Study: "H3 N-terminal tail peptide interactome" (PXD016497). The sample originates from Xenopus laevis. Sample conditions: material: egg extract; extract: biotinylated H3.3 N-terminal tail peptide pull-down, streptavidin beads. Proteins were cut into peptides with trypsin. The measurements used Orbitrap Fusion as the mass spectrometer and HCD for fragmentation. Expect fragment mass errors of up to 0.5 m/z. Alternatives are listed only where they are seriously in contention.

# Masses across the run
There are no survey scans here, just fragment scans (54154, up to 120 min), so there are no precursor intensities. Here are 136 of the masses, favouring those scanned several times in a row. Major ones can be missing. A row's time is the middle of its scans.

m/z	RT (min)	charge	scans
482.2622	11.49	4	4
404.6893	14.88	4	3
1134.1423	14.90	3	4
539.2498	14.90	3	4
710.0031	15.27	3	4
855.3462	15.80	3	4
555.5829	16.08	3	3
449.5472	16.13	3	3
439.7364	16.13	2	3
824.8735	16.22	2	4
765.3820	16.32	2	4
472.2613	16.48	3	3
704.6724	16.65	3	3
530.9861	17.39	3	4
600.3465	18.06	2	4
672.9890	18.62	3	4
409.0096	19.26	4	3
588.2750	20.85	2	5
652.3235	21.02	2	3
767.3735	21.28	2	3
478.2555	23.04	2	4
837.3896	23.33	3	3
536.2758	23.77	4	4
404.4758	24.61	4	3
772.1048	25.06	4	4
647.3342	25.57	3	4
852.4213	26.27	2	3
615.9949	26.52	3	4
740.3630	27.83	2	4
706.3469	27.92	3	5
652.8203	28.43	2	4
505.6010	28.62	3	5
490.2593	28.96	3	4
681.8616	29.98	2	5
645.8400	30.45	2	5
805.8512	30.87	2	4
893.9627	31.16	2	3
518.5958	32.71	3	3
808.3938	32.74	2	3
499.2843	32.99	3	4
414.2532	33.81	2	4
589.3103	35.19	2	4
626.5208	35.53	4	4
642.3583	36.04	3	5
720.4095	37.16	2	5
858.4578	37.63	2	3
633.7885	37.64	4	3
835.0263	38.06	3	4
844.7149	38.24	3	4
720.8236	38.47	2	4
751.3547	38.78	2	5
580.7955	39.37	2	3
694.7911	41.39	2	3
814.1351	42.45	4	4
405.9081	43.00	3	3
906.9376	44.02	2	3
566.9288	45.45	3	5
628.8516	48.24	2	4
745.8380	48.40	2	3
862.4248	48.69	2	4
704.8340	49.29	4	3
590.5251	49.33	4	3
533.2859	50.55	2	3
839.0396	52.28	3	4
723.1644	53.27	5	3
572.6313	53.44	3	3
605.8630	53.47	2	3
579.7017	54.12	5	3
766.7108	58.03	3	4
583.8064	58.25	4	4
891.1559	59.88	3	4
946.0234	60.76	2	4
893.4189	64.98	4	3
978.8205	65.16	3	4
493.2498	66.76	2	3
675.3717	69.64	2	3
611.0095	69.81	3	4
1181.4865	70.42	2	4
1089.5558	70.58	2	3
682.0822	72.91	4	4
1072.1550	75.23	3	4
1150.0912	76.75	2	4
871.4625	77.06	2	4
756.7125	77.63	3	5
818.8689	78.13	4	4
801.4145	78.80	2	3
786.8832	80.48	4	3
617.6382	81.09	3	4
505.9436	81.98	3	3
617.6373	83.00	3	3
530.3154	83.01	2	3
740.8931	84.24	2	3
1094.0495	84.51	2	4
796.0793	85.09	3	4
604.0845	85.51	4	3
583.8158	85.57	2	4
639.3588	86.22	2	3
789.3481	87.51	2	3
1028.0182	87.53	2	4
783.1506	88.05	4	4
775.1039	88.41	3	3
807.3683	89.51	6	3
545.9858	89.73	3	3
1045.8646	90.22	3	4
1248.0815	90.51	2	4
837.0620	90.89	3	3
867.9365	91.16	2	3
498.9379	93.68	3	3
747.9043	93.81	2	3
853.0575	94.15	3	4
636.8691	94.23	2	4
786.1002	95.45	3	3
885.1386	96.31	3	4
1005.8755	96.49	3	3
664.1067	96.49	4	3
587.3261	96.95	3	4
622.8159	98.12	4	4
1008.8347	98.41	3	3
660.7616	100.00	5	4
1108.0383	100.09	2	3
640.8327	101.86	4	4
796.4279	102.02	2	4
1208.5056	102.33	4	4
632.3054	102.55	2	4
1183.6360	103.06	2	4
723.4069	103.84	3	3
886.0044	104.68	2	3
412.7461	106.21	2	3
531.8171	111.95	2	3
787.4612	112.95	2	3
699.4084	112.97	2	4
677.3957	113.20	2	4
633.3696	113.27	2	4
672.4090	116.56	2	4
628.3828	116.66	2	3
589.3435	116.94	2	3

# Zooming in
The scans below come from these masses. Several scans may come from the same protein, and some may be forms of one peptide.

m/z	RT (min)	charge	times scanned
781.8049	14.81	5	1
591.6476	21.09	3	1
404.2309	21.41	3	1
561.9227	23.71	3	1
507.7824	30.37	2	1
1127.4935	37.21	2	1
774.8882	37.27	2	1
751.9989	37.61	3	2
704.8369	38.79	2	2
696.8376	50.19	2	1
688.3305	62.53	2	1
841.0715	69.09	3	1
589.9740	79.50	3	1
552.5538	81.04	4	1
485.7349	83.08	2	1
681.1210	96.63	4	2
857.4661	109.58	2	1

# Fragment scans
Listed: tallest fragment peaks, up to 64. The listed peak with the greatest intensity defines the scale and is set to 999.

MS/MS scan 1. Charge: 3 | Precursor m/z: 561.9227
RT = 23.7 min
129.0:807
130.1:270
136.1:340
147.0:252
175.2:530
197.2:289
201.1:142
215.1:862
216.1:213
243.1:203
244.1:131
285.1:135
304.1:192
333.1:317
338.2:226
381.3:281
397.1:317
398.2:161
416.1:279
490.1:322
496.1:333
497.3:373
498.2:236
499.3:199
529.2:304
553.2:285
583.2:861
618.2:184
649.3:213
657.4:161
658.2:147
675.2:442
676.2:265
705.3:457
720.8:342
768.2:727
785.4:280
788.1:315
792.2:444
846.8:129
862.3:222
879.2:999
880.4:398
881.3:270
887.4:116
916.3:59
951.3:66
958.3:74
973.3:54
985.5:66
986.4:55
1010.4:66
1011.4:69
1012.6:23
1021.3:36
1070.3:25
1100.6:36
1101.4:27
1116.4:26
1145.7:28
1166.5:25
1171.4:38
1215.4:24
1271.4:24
Proposed peptide: MQHYDLQGQSYGTR
P(correct): 99%
Close rivals: none in contention
Source protein: Nicalin (ncln.L, Q6GQK1)
Identified fragments: 136.1 Y immonium; 175.2 y1; 243.1 b2-NH3; 333.1 y3; 338.2 b5++; 397.1 b3; 496.1 y4; 583.2 y5; 675.2 b5; 705.3 b12++; 768.2 y7; 788.1 b6; 916.3 b7; 973.3 b8; 1101.4 b9; 1171.4 b10-NH3

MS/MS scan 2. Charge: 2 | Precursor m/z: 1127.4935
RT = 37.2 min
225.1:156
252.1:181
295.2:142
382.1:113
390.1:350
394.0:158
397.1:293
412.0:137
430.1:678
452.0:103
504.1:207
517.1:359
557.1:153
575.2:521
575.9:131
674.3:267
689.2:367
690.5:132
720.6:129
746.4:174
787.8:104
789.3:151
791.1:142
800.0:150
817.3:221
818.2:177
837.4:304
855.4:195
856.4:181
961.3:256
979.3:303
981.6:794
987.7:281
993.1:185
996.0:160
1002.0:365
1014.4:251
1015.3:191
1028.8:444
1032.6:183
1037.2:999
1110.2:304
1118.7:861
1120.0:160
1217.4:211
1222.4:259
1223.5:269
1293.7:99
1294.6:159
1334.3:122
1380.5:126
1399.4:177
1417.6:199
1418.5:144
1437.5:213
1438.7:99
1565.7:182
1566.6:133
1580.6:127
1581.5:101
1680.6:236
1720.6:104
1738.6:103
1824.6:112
Proposed peptide: YEHSGDGAGSAGQSLYVANHAY
P(correct): 99%
Close rivals: none in contention
Source protein: Fructose-bisphosphate aldolase (aldoc.L, Q9PSX0)
Identified fragments: 390.1 y3; 412.0 b3-H2O; 430.1 b3; 504.1 y4; 517.1 b4; 557.1 y5-H2O; 575.2 y5; 674.3 y6; 689.2 b6; 789.3 a8; 817.3 b8; 837.4 y7; 961.3 b10; 981.6 y20++; 1118.7 precursor-H2O++; 1217.4 b13; 1222.4 y11; 1293.7 y12; 1380.5 y13; 1417.6 b15; 1418.5 b15 iso1; 1437.5 y14; 1438.7 y14 iso1; 1565.7 y16; 1566.6 y16 iso1; 1580.6 b16; 1581.5 b16 iso1; 1680.6 y17; 1720.6 y18-NH3

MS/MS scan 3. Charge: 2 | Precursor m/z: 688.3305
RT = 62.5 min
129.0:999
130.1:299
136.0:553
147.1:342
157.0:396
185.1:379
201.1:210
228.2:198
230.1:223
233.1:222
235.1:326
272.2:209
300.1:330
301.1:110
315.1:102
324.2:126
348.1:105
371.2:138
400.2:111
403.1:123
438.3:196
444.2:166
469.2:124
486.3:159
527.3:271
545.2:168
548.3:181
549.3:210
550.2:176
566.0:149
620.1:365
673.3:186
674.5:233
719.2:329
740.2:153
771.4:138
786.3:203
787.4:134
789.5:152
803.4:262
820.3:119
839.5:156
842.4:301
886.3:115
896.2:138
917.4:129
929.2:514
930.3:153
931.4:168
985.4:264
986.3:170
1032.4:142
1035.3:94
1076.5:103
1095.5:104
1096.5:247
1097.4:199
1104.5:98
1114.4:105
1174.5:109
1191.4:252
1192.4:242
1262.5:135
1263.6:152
Proposed peptide: LADFSFEQYQK
P(correct): 99%
Close rivals: none in contention
Source protein: Nicalin (ncln.L, Q6GQK1)
Identified fragments: 129.0 y1-H2O; 136.0 Y immonium; 147.1 y1; 157.0 a2; 185.1 b2; 272.2 a3; 300.1 b3; 348.1 y5++; 438.3 y3; 548.3 y4-H2O; 549.3 y4-NH3; 842.4 y6; 1076.5 y8; 1191.4 y9; 1262.5 y10

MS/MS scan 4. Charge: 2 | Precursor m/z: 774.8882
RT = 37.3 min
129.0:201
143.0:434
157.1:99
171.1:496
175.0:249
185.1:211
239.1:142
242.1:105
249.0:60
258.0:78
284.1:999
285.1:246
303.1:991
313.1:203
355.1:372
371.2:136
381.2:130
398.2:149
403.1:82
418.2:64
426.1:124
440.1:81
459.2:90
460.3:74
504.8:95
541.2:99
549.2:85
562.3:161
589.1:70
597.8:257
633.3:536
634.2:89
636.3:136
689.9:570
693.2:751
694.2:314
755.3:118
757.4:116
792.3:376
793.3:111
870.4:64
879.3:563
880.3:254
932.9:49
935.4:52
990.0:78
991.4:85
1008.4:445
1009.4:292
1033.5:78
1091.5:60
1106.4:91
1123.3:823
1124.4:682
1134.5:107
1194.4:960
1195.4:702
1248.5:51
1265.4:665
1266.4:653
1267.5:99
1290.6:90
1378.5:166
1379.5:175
Proposed peptide: GILAADESVGSMDKR
P(correct): 99%
Close rivals: none in contention
Source protein: Fructose-bisphosphate aldolase (aldoc.L, Q9PSX0)
Identified fragments: 143.0 a2; 157.1 y1-H2O; 171.1 b2; 175.0 y1; 284.1 b3; 303.1 y2; 355.1 b4; 398.2 a5; 418.2 y3; 426.1 b5; 440.1 y8++; 504.8 y9++; 541.2 b6; 549.2 y4; 562.3 y10++; 597.8 y11++; 633.3 y12++; 636.3 y5; 689.9 y13++; 693.2 y6; 694.2 y6 iso1; 757.4 b8; 792.3 y7; 793.3 y7 iso1; 879.3 y8; 880.3 y8 iso1; 991.4 y9-NH3; 1008.4 y9; 1009.4 y9 iso1; 1106.4 y10-NH3; 1123.3 y10; 1124.4 y10 iso1; 1194.4 y11; 1195.4 y11 iso1; 1248.5 y12-NH3; 1265.4 y12; 1266.4 y12 iso1; 1378.5 y13; 1379.5 y13 iso1

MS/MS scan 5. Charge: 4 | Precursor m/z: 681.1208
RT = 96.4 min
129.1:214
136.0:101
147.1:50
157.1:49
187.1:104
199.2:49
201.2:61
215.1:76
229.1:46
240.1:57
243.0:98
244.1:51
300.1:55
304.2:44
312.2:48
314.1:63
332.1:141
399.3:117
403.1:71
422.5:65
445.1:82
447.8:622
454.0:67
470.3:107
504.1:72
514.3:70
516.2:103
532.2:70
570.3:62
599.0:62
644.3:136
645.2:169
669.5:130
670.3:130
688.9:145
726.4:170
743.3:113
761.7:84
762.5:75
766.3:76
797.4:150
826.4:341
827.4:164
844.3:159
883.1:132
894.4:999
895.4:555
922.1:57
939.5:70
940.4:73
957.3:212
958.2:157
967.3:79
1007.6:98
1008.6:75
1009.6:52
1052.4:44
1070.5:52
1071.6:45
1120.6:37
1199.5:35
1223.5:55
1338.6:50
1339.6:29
Proposed peptide: KEGNASGVTLLEALDCIIPPQRPTAK
P(correct): 99%
Close rivals: none in contention
Source protein: Elongation factor 1-alpha, oocyte form (eef1ao, P17507)
Identified fragments: 129.1 y1-H2O; 147.1 y1; 215.1 b4++; 240.1 b2-H2O; 399.3 y7++; 447.8 y8++; 470.3 b10-H2O++; 504.1 y9++; 644.3 b7; 670.3 y12++; 726.4 y13++; 743.3 b8; 761.7 y14++; 797.4 y7; 826.4 y15++; 844.3 b9; 883.1 y16++; 894.4 y8; 895.4 y8 iso1; 940.4 b10-NH3; 957.3 b10; 958.2 b10 iso1; 1007.6 y9; 1008.6 y9 iso1; 1070.5 b11; 1120.6 y10; 1199.5 b12; 1338.6 y12; 1339.6 y12 iso1

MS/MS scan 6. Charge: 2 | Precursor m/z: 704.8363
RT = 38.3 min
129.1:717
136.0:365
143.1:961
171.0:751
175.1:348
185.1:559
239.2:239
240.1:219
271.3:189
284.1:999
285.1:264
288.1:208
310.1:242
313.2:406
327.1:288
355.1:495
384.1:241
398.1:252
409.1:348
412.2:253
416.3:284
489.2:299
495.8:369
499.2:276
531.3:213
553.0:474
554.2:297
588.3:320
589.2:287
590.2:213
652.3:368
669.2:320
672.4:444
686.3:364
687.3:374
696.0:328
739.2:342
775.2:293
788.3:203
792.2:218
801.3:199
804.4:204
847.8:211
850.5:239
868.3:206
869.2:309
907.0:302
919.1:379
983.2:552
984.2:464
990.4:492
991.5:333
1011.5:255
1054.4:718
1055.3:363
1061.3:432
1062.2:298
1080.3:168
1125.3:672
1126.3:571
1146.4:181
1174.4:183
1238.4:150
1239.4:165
Against scan 4, the neutral mass is about 140.10 Da lighter. Recurring here: scan 4's b2, b3 and b4. Moved by the same mass: scan 4's y4 to 409.1 (y3 here), y6 to 553.0 (y5 here), y7 to 652.3 (y6 here), y8 to 739.2 (y7 here), y9 to 868.3 (y8 here).
Proposed peptide: GILAADESVGSM[Oxidation]DK
P(correct): 99%
Close rivals: none in contention
Source protein: Fructose-bisphosphate aldolase (aldoc.L, Q9PSX0)
Identified fragments: 129.1 y1-H2O; 143.1 a2; 171.0 b2; 284.1 b3; 327.1 a4; 355.1 b4; 398.1 a5; 409.1 y3; 553.0 y5; 652.3 y6; 696.0 precursor-H2O++; 739.2 y7; 868.3 y8; 983.2 y9; 1054.4 y10; 1055.3 y10 iso1; 1125.3 y11; 1126.3 y11 iso1; 1238.4 y12

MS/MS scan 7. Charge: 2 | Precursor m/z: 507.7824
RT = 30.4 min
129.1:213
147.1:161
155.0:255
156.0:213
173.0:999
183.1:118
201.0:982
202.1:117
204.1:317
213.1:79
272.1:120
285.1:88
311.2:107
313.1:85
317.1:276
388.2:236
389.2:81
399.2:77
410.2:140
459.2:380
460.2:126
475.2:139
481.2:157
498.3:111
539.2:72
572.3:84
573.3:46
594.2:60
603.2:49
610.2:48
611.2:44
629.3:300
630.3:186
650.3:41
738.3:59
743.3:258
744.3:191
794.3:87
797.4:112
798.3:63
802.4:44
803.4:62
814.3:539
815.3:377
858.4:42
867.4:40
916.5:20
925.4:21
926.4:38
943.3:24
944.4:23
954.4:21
Proposed peptide: AEANGLAALGK
P(correct): 99%
Close rivals: none in contention
Source protein: Fructose-bisphosphate aldolase (aldoc.L, Q9PSX0)
Identified fragments: 147.1 y1; 173.0 a2; 183.1 b2-H2O; 201.0 b2; 204.1 y2; 272.1 b3; 317.1 y3; 388.2 y4; 389.2 y4 iso1; 459.2 y5; 460.2 y5 iso1; 539.2 b6-NH3; 572.3 y6; 610.2 b7-NH3; 629.3 y7; 743.3 y8; 794.3 b9-NH3; 797.4 y9-NH3; 798.3 y9-NH3 iso1; 814.3 y9; 925.4 y10-H2O; 926.4 y10-NH3; 943.3 y10

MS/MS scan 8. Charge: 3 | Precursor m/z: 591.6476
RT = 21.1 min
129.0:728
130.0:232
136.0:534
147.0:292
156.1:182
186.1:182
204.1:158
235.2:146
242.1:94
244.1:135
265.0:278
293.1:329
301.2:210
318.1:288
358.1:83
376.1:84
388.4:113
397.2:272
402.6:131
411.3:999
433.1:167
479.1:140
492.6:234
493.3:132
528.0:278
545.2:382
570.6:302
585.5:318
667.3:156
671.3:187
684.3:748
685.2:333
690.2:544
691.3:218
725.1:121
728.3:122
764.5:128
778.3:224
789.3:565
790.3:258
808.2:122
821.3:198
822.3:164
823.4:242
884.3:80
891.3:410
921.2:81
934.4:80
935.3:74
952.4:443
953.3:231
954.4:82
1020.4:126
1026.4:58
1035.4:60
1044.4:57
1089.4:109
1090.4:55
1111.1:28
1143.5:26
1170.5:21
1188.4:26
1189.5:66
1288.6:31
Proposed peptide: KGQTAVVHYVGSLDNGK
P(correct): 99%
Close rivals: none in contention
Source protein: peptidylprolyl isomerase (fkbp1a.S, Q6AZF2)
Identified fragments: 129.0 y1-H2O; 136.0 Y immonium; 147.0 y1; 186.1 b2; 204.1 y2; 293.1 b6++; 301.2 y3-NH3; 318.1 y3; 397.2 b4-H2O or y11+++; 402.6 b8-NH3++ or b8-H2O++; 411.3 b8++; 433.1 y4; 492.6 b9++; 545.2 y10++; 570.6 b11++; 585.5 precursor-H2O+++; 667.3 b7-NH3; 684.3 b7; 685.2 b7 iso1; 690.2 y7; 691.3 y7 iso1; 728.3 b14++; 789.3 y8; 790.3 y8 iso1; 821.3 b8; 823.4 y16++; 934.4 y9-H2O; 952.4 y9; 953.3 y9 iso1; 1089.4 y10; 1090.4 y10 iso1; 1170.5 y11-H2O; 1188.4 y11

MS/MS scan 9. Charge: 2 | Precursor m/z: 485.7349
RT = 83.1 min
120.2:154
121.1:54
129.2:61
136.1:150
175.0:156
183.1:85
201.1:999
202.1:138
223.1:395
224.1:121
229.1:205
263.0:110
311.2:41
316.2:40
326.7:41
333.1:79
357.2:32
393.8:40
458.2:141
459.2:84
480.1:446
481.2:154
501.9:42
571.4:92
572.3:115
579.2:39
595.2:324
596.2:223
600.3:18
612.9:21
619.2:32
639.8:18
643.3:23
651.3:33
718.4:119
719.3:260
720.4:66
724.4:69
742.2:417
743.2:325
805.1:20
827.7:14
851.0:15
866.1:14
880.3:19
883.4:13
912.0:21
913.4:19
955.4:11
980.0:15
Proposed peptide: DLFDFSAR
P(correct): 99%
Close rivals: none in contention
Source protein: WD repeat-containing protein 18 (wdr18, A0A1L8HX76)
Identified fragments: 120.2 F immonium; 175.0 y1; 201.1 a2; 229.1 b2 or y2-NH3; 316.2 y3-NH3; 333.1 y3; 480.1 y4; 481.2 y4 iso1; 595.2 y5; 724.4 y6-H2O; 742.2 y6

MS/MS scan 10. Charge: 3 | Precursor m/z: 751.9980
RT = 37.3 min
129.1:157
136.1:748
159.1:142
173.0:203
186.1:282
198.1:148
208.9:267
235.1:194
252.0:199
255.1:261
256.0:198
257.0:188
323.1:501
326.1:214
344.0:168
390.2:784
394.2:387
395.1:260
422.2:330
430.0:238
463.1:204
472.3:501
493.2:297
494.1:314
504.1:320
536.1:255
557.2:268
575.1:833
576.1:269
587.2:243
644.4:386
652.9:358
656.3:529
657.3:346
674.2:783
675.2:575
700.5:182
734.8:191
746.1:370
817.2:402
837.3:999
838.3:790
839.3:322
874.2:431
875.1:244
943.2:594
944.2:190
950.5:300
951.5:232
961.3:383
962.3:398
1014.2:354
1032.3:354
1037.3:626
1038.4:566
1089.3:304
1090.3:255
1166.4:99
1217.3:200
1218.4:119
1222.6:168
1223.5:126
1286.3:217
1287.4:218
The same neutral mass as scan 2, in a different charge state and at about the same time. Recurring here: that scan's b10, b13, y3, y4, y5, y6, y7 and y11.
Proposed peptide: YEHSGDGAGSAGQSLYVANHAY
P(correct): 99%
Close rivals: none in contention
Source protein: Fructose-bisphosphate aldolase (aldoc.L, Q9PSX0)
Identified fragments: 136.1 Y immonium; 235.1 y2-H2O; 390.2 y3; 430.0 b3; 504.1 y4; 536.1 b12-H2O++; 557.2 y5-H2O; 575.1 y5; 576.1 y5 iso1; 652.9 b14++; 656.3 y6-H2O; 674.2 y6; 817.2 b8; 837.3 y7; 874.2 b9; 875.1 b9 iso1; 950.5 y8; 951.5 y8 iso1; 961.3 b10; 1032.3 b11; 1037.3 y9; 1089.3 b12; 1090.3 b12 iso1; 1217.3 b13; 1218.4 b13 iso1; 1222.6 y11; 1223.5 y11 iso1; 1287.4 b14-NH3

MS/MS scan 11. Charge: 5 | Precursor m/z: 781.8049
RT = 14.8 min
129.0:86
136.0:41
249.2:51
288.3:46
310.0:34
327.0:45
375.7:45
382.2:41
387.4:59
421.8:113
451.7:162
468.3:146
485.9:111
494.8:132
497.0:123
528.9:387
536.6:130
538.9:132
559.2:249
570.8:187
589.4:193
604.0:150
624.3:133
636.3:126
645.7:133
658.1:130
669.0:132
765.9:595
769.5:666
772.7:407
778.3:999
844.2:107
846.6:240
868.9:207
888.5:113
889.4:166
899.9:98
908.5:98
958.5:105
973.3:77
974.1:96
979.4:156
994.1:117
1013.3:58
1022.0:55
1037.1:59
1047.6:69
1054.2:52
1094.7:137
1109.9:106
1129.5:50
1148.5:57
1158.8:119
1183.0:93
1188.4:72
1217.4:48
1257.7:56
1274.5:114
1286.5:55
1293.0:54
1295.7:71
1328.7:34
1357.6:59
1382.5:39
Proposed peptide: no peptide assigned

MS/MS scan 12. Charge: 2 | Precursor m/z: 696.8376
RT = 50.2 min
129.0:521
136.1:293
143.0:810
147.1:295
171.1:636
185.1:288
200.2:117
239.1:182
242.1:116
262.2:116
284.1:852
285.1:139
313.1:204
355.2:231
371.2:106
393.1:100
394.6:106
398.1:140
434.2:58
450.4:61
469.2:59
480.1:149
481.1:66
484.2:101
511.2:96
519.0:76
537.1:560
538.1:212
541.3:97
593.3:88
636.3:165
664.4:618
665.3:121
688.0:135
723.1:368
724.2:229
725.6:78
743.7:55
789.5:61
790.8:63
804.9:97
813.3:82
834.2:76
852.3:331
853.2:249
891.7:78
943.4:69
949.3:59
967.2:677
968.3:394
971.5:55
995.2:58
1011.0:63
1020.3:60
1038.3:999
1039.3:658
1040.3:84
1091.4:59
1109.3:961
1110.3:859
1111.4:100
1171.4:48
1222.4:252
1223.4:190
Compared with scan 6, the neutral mass is about 16.00 Da lighter. The peaks in common include that scan's b2, b3 and b4. Moved by the same mass: that scan's y3 to 393.1, y5 to 537.1, y6 to 636.3, y7 to 723.1, y8 to 852.3.
Proposed peptide: GILAADESVGSMDK
P(correct): 99%
Close rivals: none in contention
Source protein: Fructose-bisphosphate aldolase (aldoc.L, Q9PSX0)
Identified fragments: 129.0 y1-H2O; 143.0 a2; 147.1 y1; 171.1 b2; 262.2 y2; 284.1 b3; 355.2 b4; 393.1 y3; 398.1 a5; 480.1 y4; 484.2 y9++; 519.0 y5-H2O; 537.1 y5; 538.1 y5 iso1; 541.3 b6; 636.3 y6; 688.0 precursor-H2O++; 723.1 y7; 834.2 y8-H2O; 852.3 y8; 949.3 y9-H2O; 967.2 y9; 968.3 y9 iso1; 1020.3 y10-H2O; 1038.3 y10; 1039.3 y10 iso1; 1091.4 y11-H2O; 1109.3 y11; 1222.4 y12; 1223.4 y12 iso1

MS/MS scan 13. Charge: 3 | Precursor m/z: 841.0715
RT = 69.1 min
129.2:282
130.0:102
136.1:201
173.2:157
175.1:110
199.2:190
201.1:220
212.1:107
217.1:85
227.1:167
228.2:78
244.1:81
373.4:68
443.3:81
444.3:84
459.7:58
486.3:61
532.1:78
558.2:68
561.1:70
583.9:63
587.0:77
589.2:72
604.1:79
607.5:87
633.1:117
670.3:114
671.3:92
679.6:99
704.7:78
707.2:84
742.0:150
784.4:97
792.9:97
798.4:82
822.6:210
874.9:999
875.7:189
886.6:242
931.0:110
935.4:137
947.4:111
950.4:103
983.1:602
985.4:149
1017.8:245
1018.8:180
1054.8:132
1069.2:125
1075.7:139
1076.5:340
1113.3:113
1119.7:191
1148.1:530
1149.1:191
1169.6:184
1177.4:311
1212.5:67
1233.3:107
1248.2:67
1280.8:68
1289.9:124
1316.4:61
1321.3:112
Proposed peptide: LRSEALNTPSMGSPFDNTARDEL
P(correct): 99%
Close rivals: none in contention
Source protein: Procollagen galactosyltransferase 1-B (colgalt1-b, Q5U483)
Identified fragments: 443.3 b8++; 486.3 b4; 532.1 y4; 589.2 y10++; 633.1 y11++; 670.3 b6; 784.4 b7; 983.1 y18++; 1177.4 y10

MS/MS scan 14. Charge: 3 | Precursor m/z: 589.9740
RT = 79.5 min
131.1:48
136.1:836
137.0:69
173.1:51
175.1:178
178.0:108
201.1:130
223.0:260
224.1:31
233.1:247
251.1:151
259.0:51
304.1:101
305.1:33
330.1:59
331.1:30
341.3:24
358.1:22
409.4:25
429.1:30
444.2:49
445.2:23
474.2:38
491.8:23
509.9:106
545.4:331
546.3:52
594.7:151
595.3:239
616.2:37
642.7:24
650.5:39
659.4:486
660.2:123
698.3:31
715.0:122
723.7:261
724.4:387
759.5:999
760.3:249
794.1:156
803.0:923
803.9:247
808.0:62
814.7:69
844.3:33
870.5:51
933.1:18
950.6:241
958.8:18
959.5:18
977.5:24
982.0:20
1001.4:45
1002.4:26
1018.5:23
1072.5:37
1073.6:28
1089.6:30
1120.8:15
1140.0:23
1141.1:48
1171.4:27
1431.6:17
Proposed peptide: YSAEEVAMATVTALRR
P(correct): 99%
Close rivals: none in contention
Source protein: Fructose-bisphosphate aldolase (aldoc.L, Q9PSX0)
Identified fragments: 136.1 Y immonium; 175.1 y1; 223.0 a2; 233.1 b2-H2O; 251.1 b2; 304.1 b3-H2O; 509.9 y9++; 545.4 y10++; 595.3 y11++; 616.2 y5; 650.5 y12-H2O++; 659.4 y12++; 715.0 y13-H2O++; 723.7 y13++; 759.5 y14++; 794.1 y15-H2O++; 803.0 y15++; 870.5 y8-NH3; 1018.5 y9; 1089.6 y10

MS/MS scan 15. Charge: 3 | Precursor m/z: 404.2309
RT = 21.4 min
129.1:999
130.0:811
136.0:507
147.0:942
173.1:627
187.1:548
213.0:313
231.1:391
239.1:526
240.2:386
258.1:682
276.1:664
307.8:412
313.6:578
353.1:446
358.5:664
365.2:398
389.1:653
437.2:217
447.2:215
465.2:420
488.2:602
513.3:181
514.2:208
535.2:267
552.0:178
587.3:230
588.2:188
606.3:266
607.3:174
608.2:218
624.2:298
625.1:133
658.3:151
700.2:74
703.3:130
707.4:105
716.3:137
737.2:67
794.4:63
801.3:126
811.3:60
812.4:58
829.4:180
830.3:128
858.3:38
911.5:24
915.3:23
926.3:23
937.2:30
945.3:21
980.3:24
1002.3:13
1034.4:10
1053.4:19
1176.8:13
Proposed peptide: AGHSVTAVVLEK
P(correct): 99%
Close rivals: none in contention
Source protein: EEF1A lysine methyltransferase 2 (eef1akmt2.S, A0A1L8FEB3)
Identified fragments: 129.1 b2 or y1-H2O; 147.0 y1; 258.1 y2-H2O; 276.1 y2; 353.1 b4; 389.1 y3; 488.2 y4; 535.2 b6-H2O; 587.3 y5; 606.3 b7-H2O; 624.2 b7; 625.1 b7 iso1; 658.3 y6; 794.4 a9; 858.3 y8

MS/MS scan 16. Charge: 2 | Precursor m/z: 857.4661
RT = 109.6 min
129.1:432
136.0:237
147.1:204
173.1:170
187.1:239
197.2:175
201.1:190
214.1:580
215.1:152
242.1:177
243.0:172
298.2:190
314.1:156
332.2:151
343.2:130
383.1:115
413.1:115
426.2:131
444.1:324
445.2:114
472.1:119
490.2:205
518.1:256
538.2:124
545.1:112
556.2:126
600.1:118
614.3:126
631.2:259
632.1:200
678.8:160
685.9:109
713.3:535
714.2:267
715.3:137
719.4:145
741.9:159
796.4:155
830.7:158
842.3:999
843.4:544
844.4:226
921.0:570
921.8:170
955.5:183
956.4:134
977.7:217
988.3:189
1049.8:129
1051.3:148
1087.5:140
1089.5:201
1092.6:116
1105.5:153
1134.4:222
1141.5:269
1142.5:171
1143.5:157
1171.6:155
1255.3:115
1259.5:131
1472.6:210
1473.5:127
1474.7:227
Proposed peptide: QLPSFWIPSLTPEAK
P(correct): 98%
Close rivals: none in contention
Source protein: Nitric oxide synthase-interacting protein (nosip, Q6NUH3)
Identified fragments: 129.1 y1-H2O; 214.1 a2; 242.1 b2; 426.2 b4; 444.1 y4; 445.2 y4 iso1; 545.1 y5; 556.2 b5-NH3; 842.3 y8; 843.4 y8 iso1; 955.5 y9; 956.4 y9 iso1; 1141.5 y10; 1142.5 y10 iso1; 1472.6 y13; 1473.5 y13 iso1

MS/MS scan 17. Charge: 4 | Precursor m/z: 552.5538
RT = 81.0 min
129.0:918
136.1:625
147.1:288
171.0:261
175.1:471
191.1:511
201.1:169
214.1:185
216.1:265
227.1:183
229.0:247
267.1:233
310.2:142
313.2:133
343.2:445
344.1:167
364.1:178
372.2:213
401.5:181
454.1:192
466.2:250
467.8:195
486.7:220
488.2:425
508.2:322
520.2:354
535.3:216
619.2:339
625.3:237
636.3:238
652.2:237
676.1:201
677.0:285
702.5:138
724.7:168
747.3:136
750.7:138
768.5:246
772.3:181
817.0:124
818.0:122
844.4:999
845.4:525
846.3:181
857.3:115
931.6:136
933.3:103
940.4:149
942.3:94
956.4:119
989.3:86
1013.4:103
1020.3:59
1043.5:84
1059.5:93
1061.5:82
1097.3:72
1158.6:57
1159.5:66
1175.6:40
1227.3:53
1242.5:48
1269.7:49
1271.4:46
Proposed peptide: AFLDKEMTIVSKPLNPFTR
P(correct): 95%
Close rivals: none in contention
Source protein: Nitric oxide synthase-interacting protein (nosip, Q6NUH3)
Identified fragments: 175.1 y1; 191.1 a2; 201.1 b2-H2O; 520.2 y4; 636.3 y11++; 747.3 y6; 817.0 y14++; 844.4 y7 or b15++; 1059.5 y9; 1158.6 y10

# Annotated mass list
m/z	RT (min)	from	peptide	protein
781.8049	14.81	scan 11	no label	-
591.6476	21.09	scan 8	KGQTAVVHYVGSLDNGK	fkbp1a.S
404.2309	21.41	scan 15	AGHSVTAVVLEK	eef1akmt2.S
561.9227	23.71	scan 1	MQHYDLQGQSYGTR	ncln.L
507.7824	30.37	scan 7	AEANGLAALGK	aldoc.L
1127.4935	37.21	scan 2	YEHSGDGAGSAGQSLYVANHAY	aldoc.L
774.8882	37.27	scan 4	GILAADESVGSMDKR	aldoc.L
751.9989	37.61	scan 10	YEHSGDGAGSAGQSLYVANHAY	aldoc.L
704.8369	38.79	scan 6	GILAADESVGSM[Oxidation]DK	aldoc.L
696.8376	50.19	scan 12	GILAADESVGSMDK	aldoc.L
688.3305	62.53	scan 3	LADFSFEQYQK	ncln.L
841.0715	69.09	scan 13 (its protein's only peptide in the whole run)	LRSEALNTPSMGSPFDNTARDEL	colgalt1-b (rests on one peptide)
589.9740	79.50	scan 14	YSAEEVAMATVTALRR	aldoc.L
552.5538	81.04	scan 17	AFLDKEMTIVSKPLNPFTR	nosip
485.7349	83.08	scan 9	DLFDFSAR	wdr18
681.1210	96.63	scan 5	KEGNASGVTLLEALDCIIPPQRPTAK	eef1ao
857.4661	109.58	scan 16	QLPSFWIPSLTPEAK	nosip

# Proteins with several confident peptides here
- Scans 1 and 3: 2 peptides of Nicalin (ncln.L, Q6GQK1). These scans cover residues 48-61 and 86-96 of its 560 residues.
- Scans 2, 4, 6, 7, 10, 12 and 14: 5 peptides of Fructose-bisphosphate aldolase (aldoc.L, Q9PSX0). These scans cover residues 29-43, 244-259 and 332-364 of its 364 residues.
- Scans 16 and 17: 2 peptides of Nitric oxide synthase-interacting protein (nosip, Q6NUH3). These scans cover residues 113-131 and 155-169 of its 298 residues.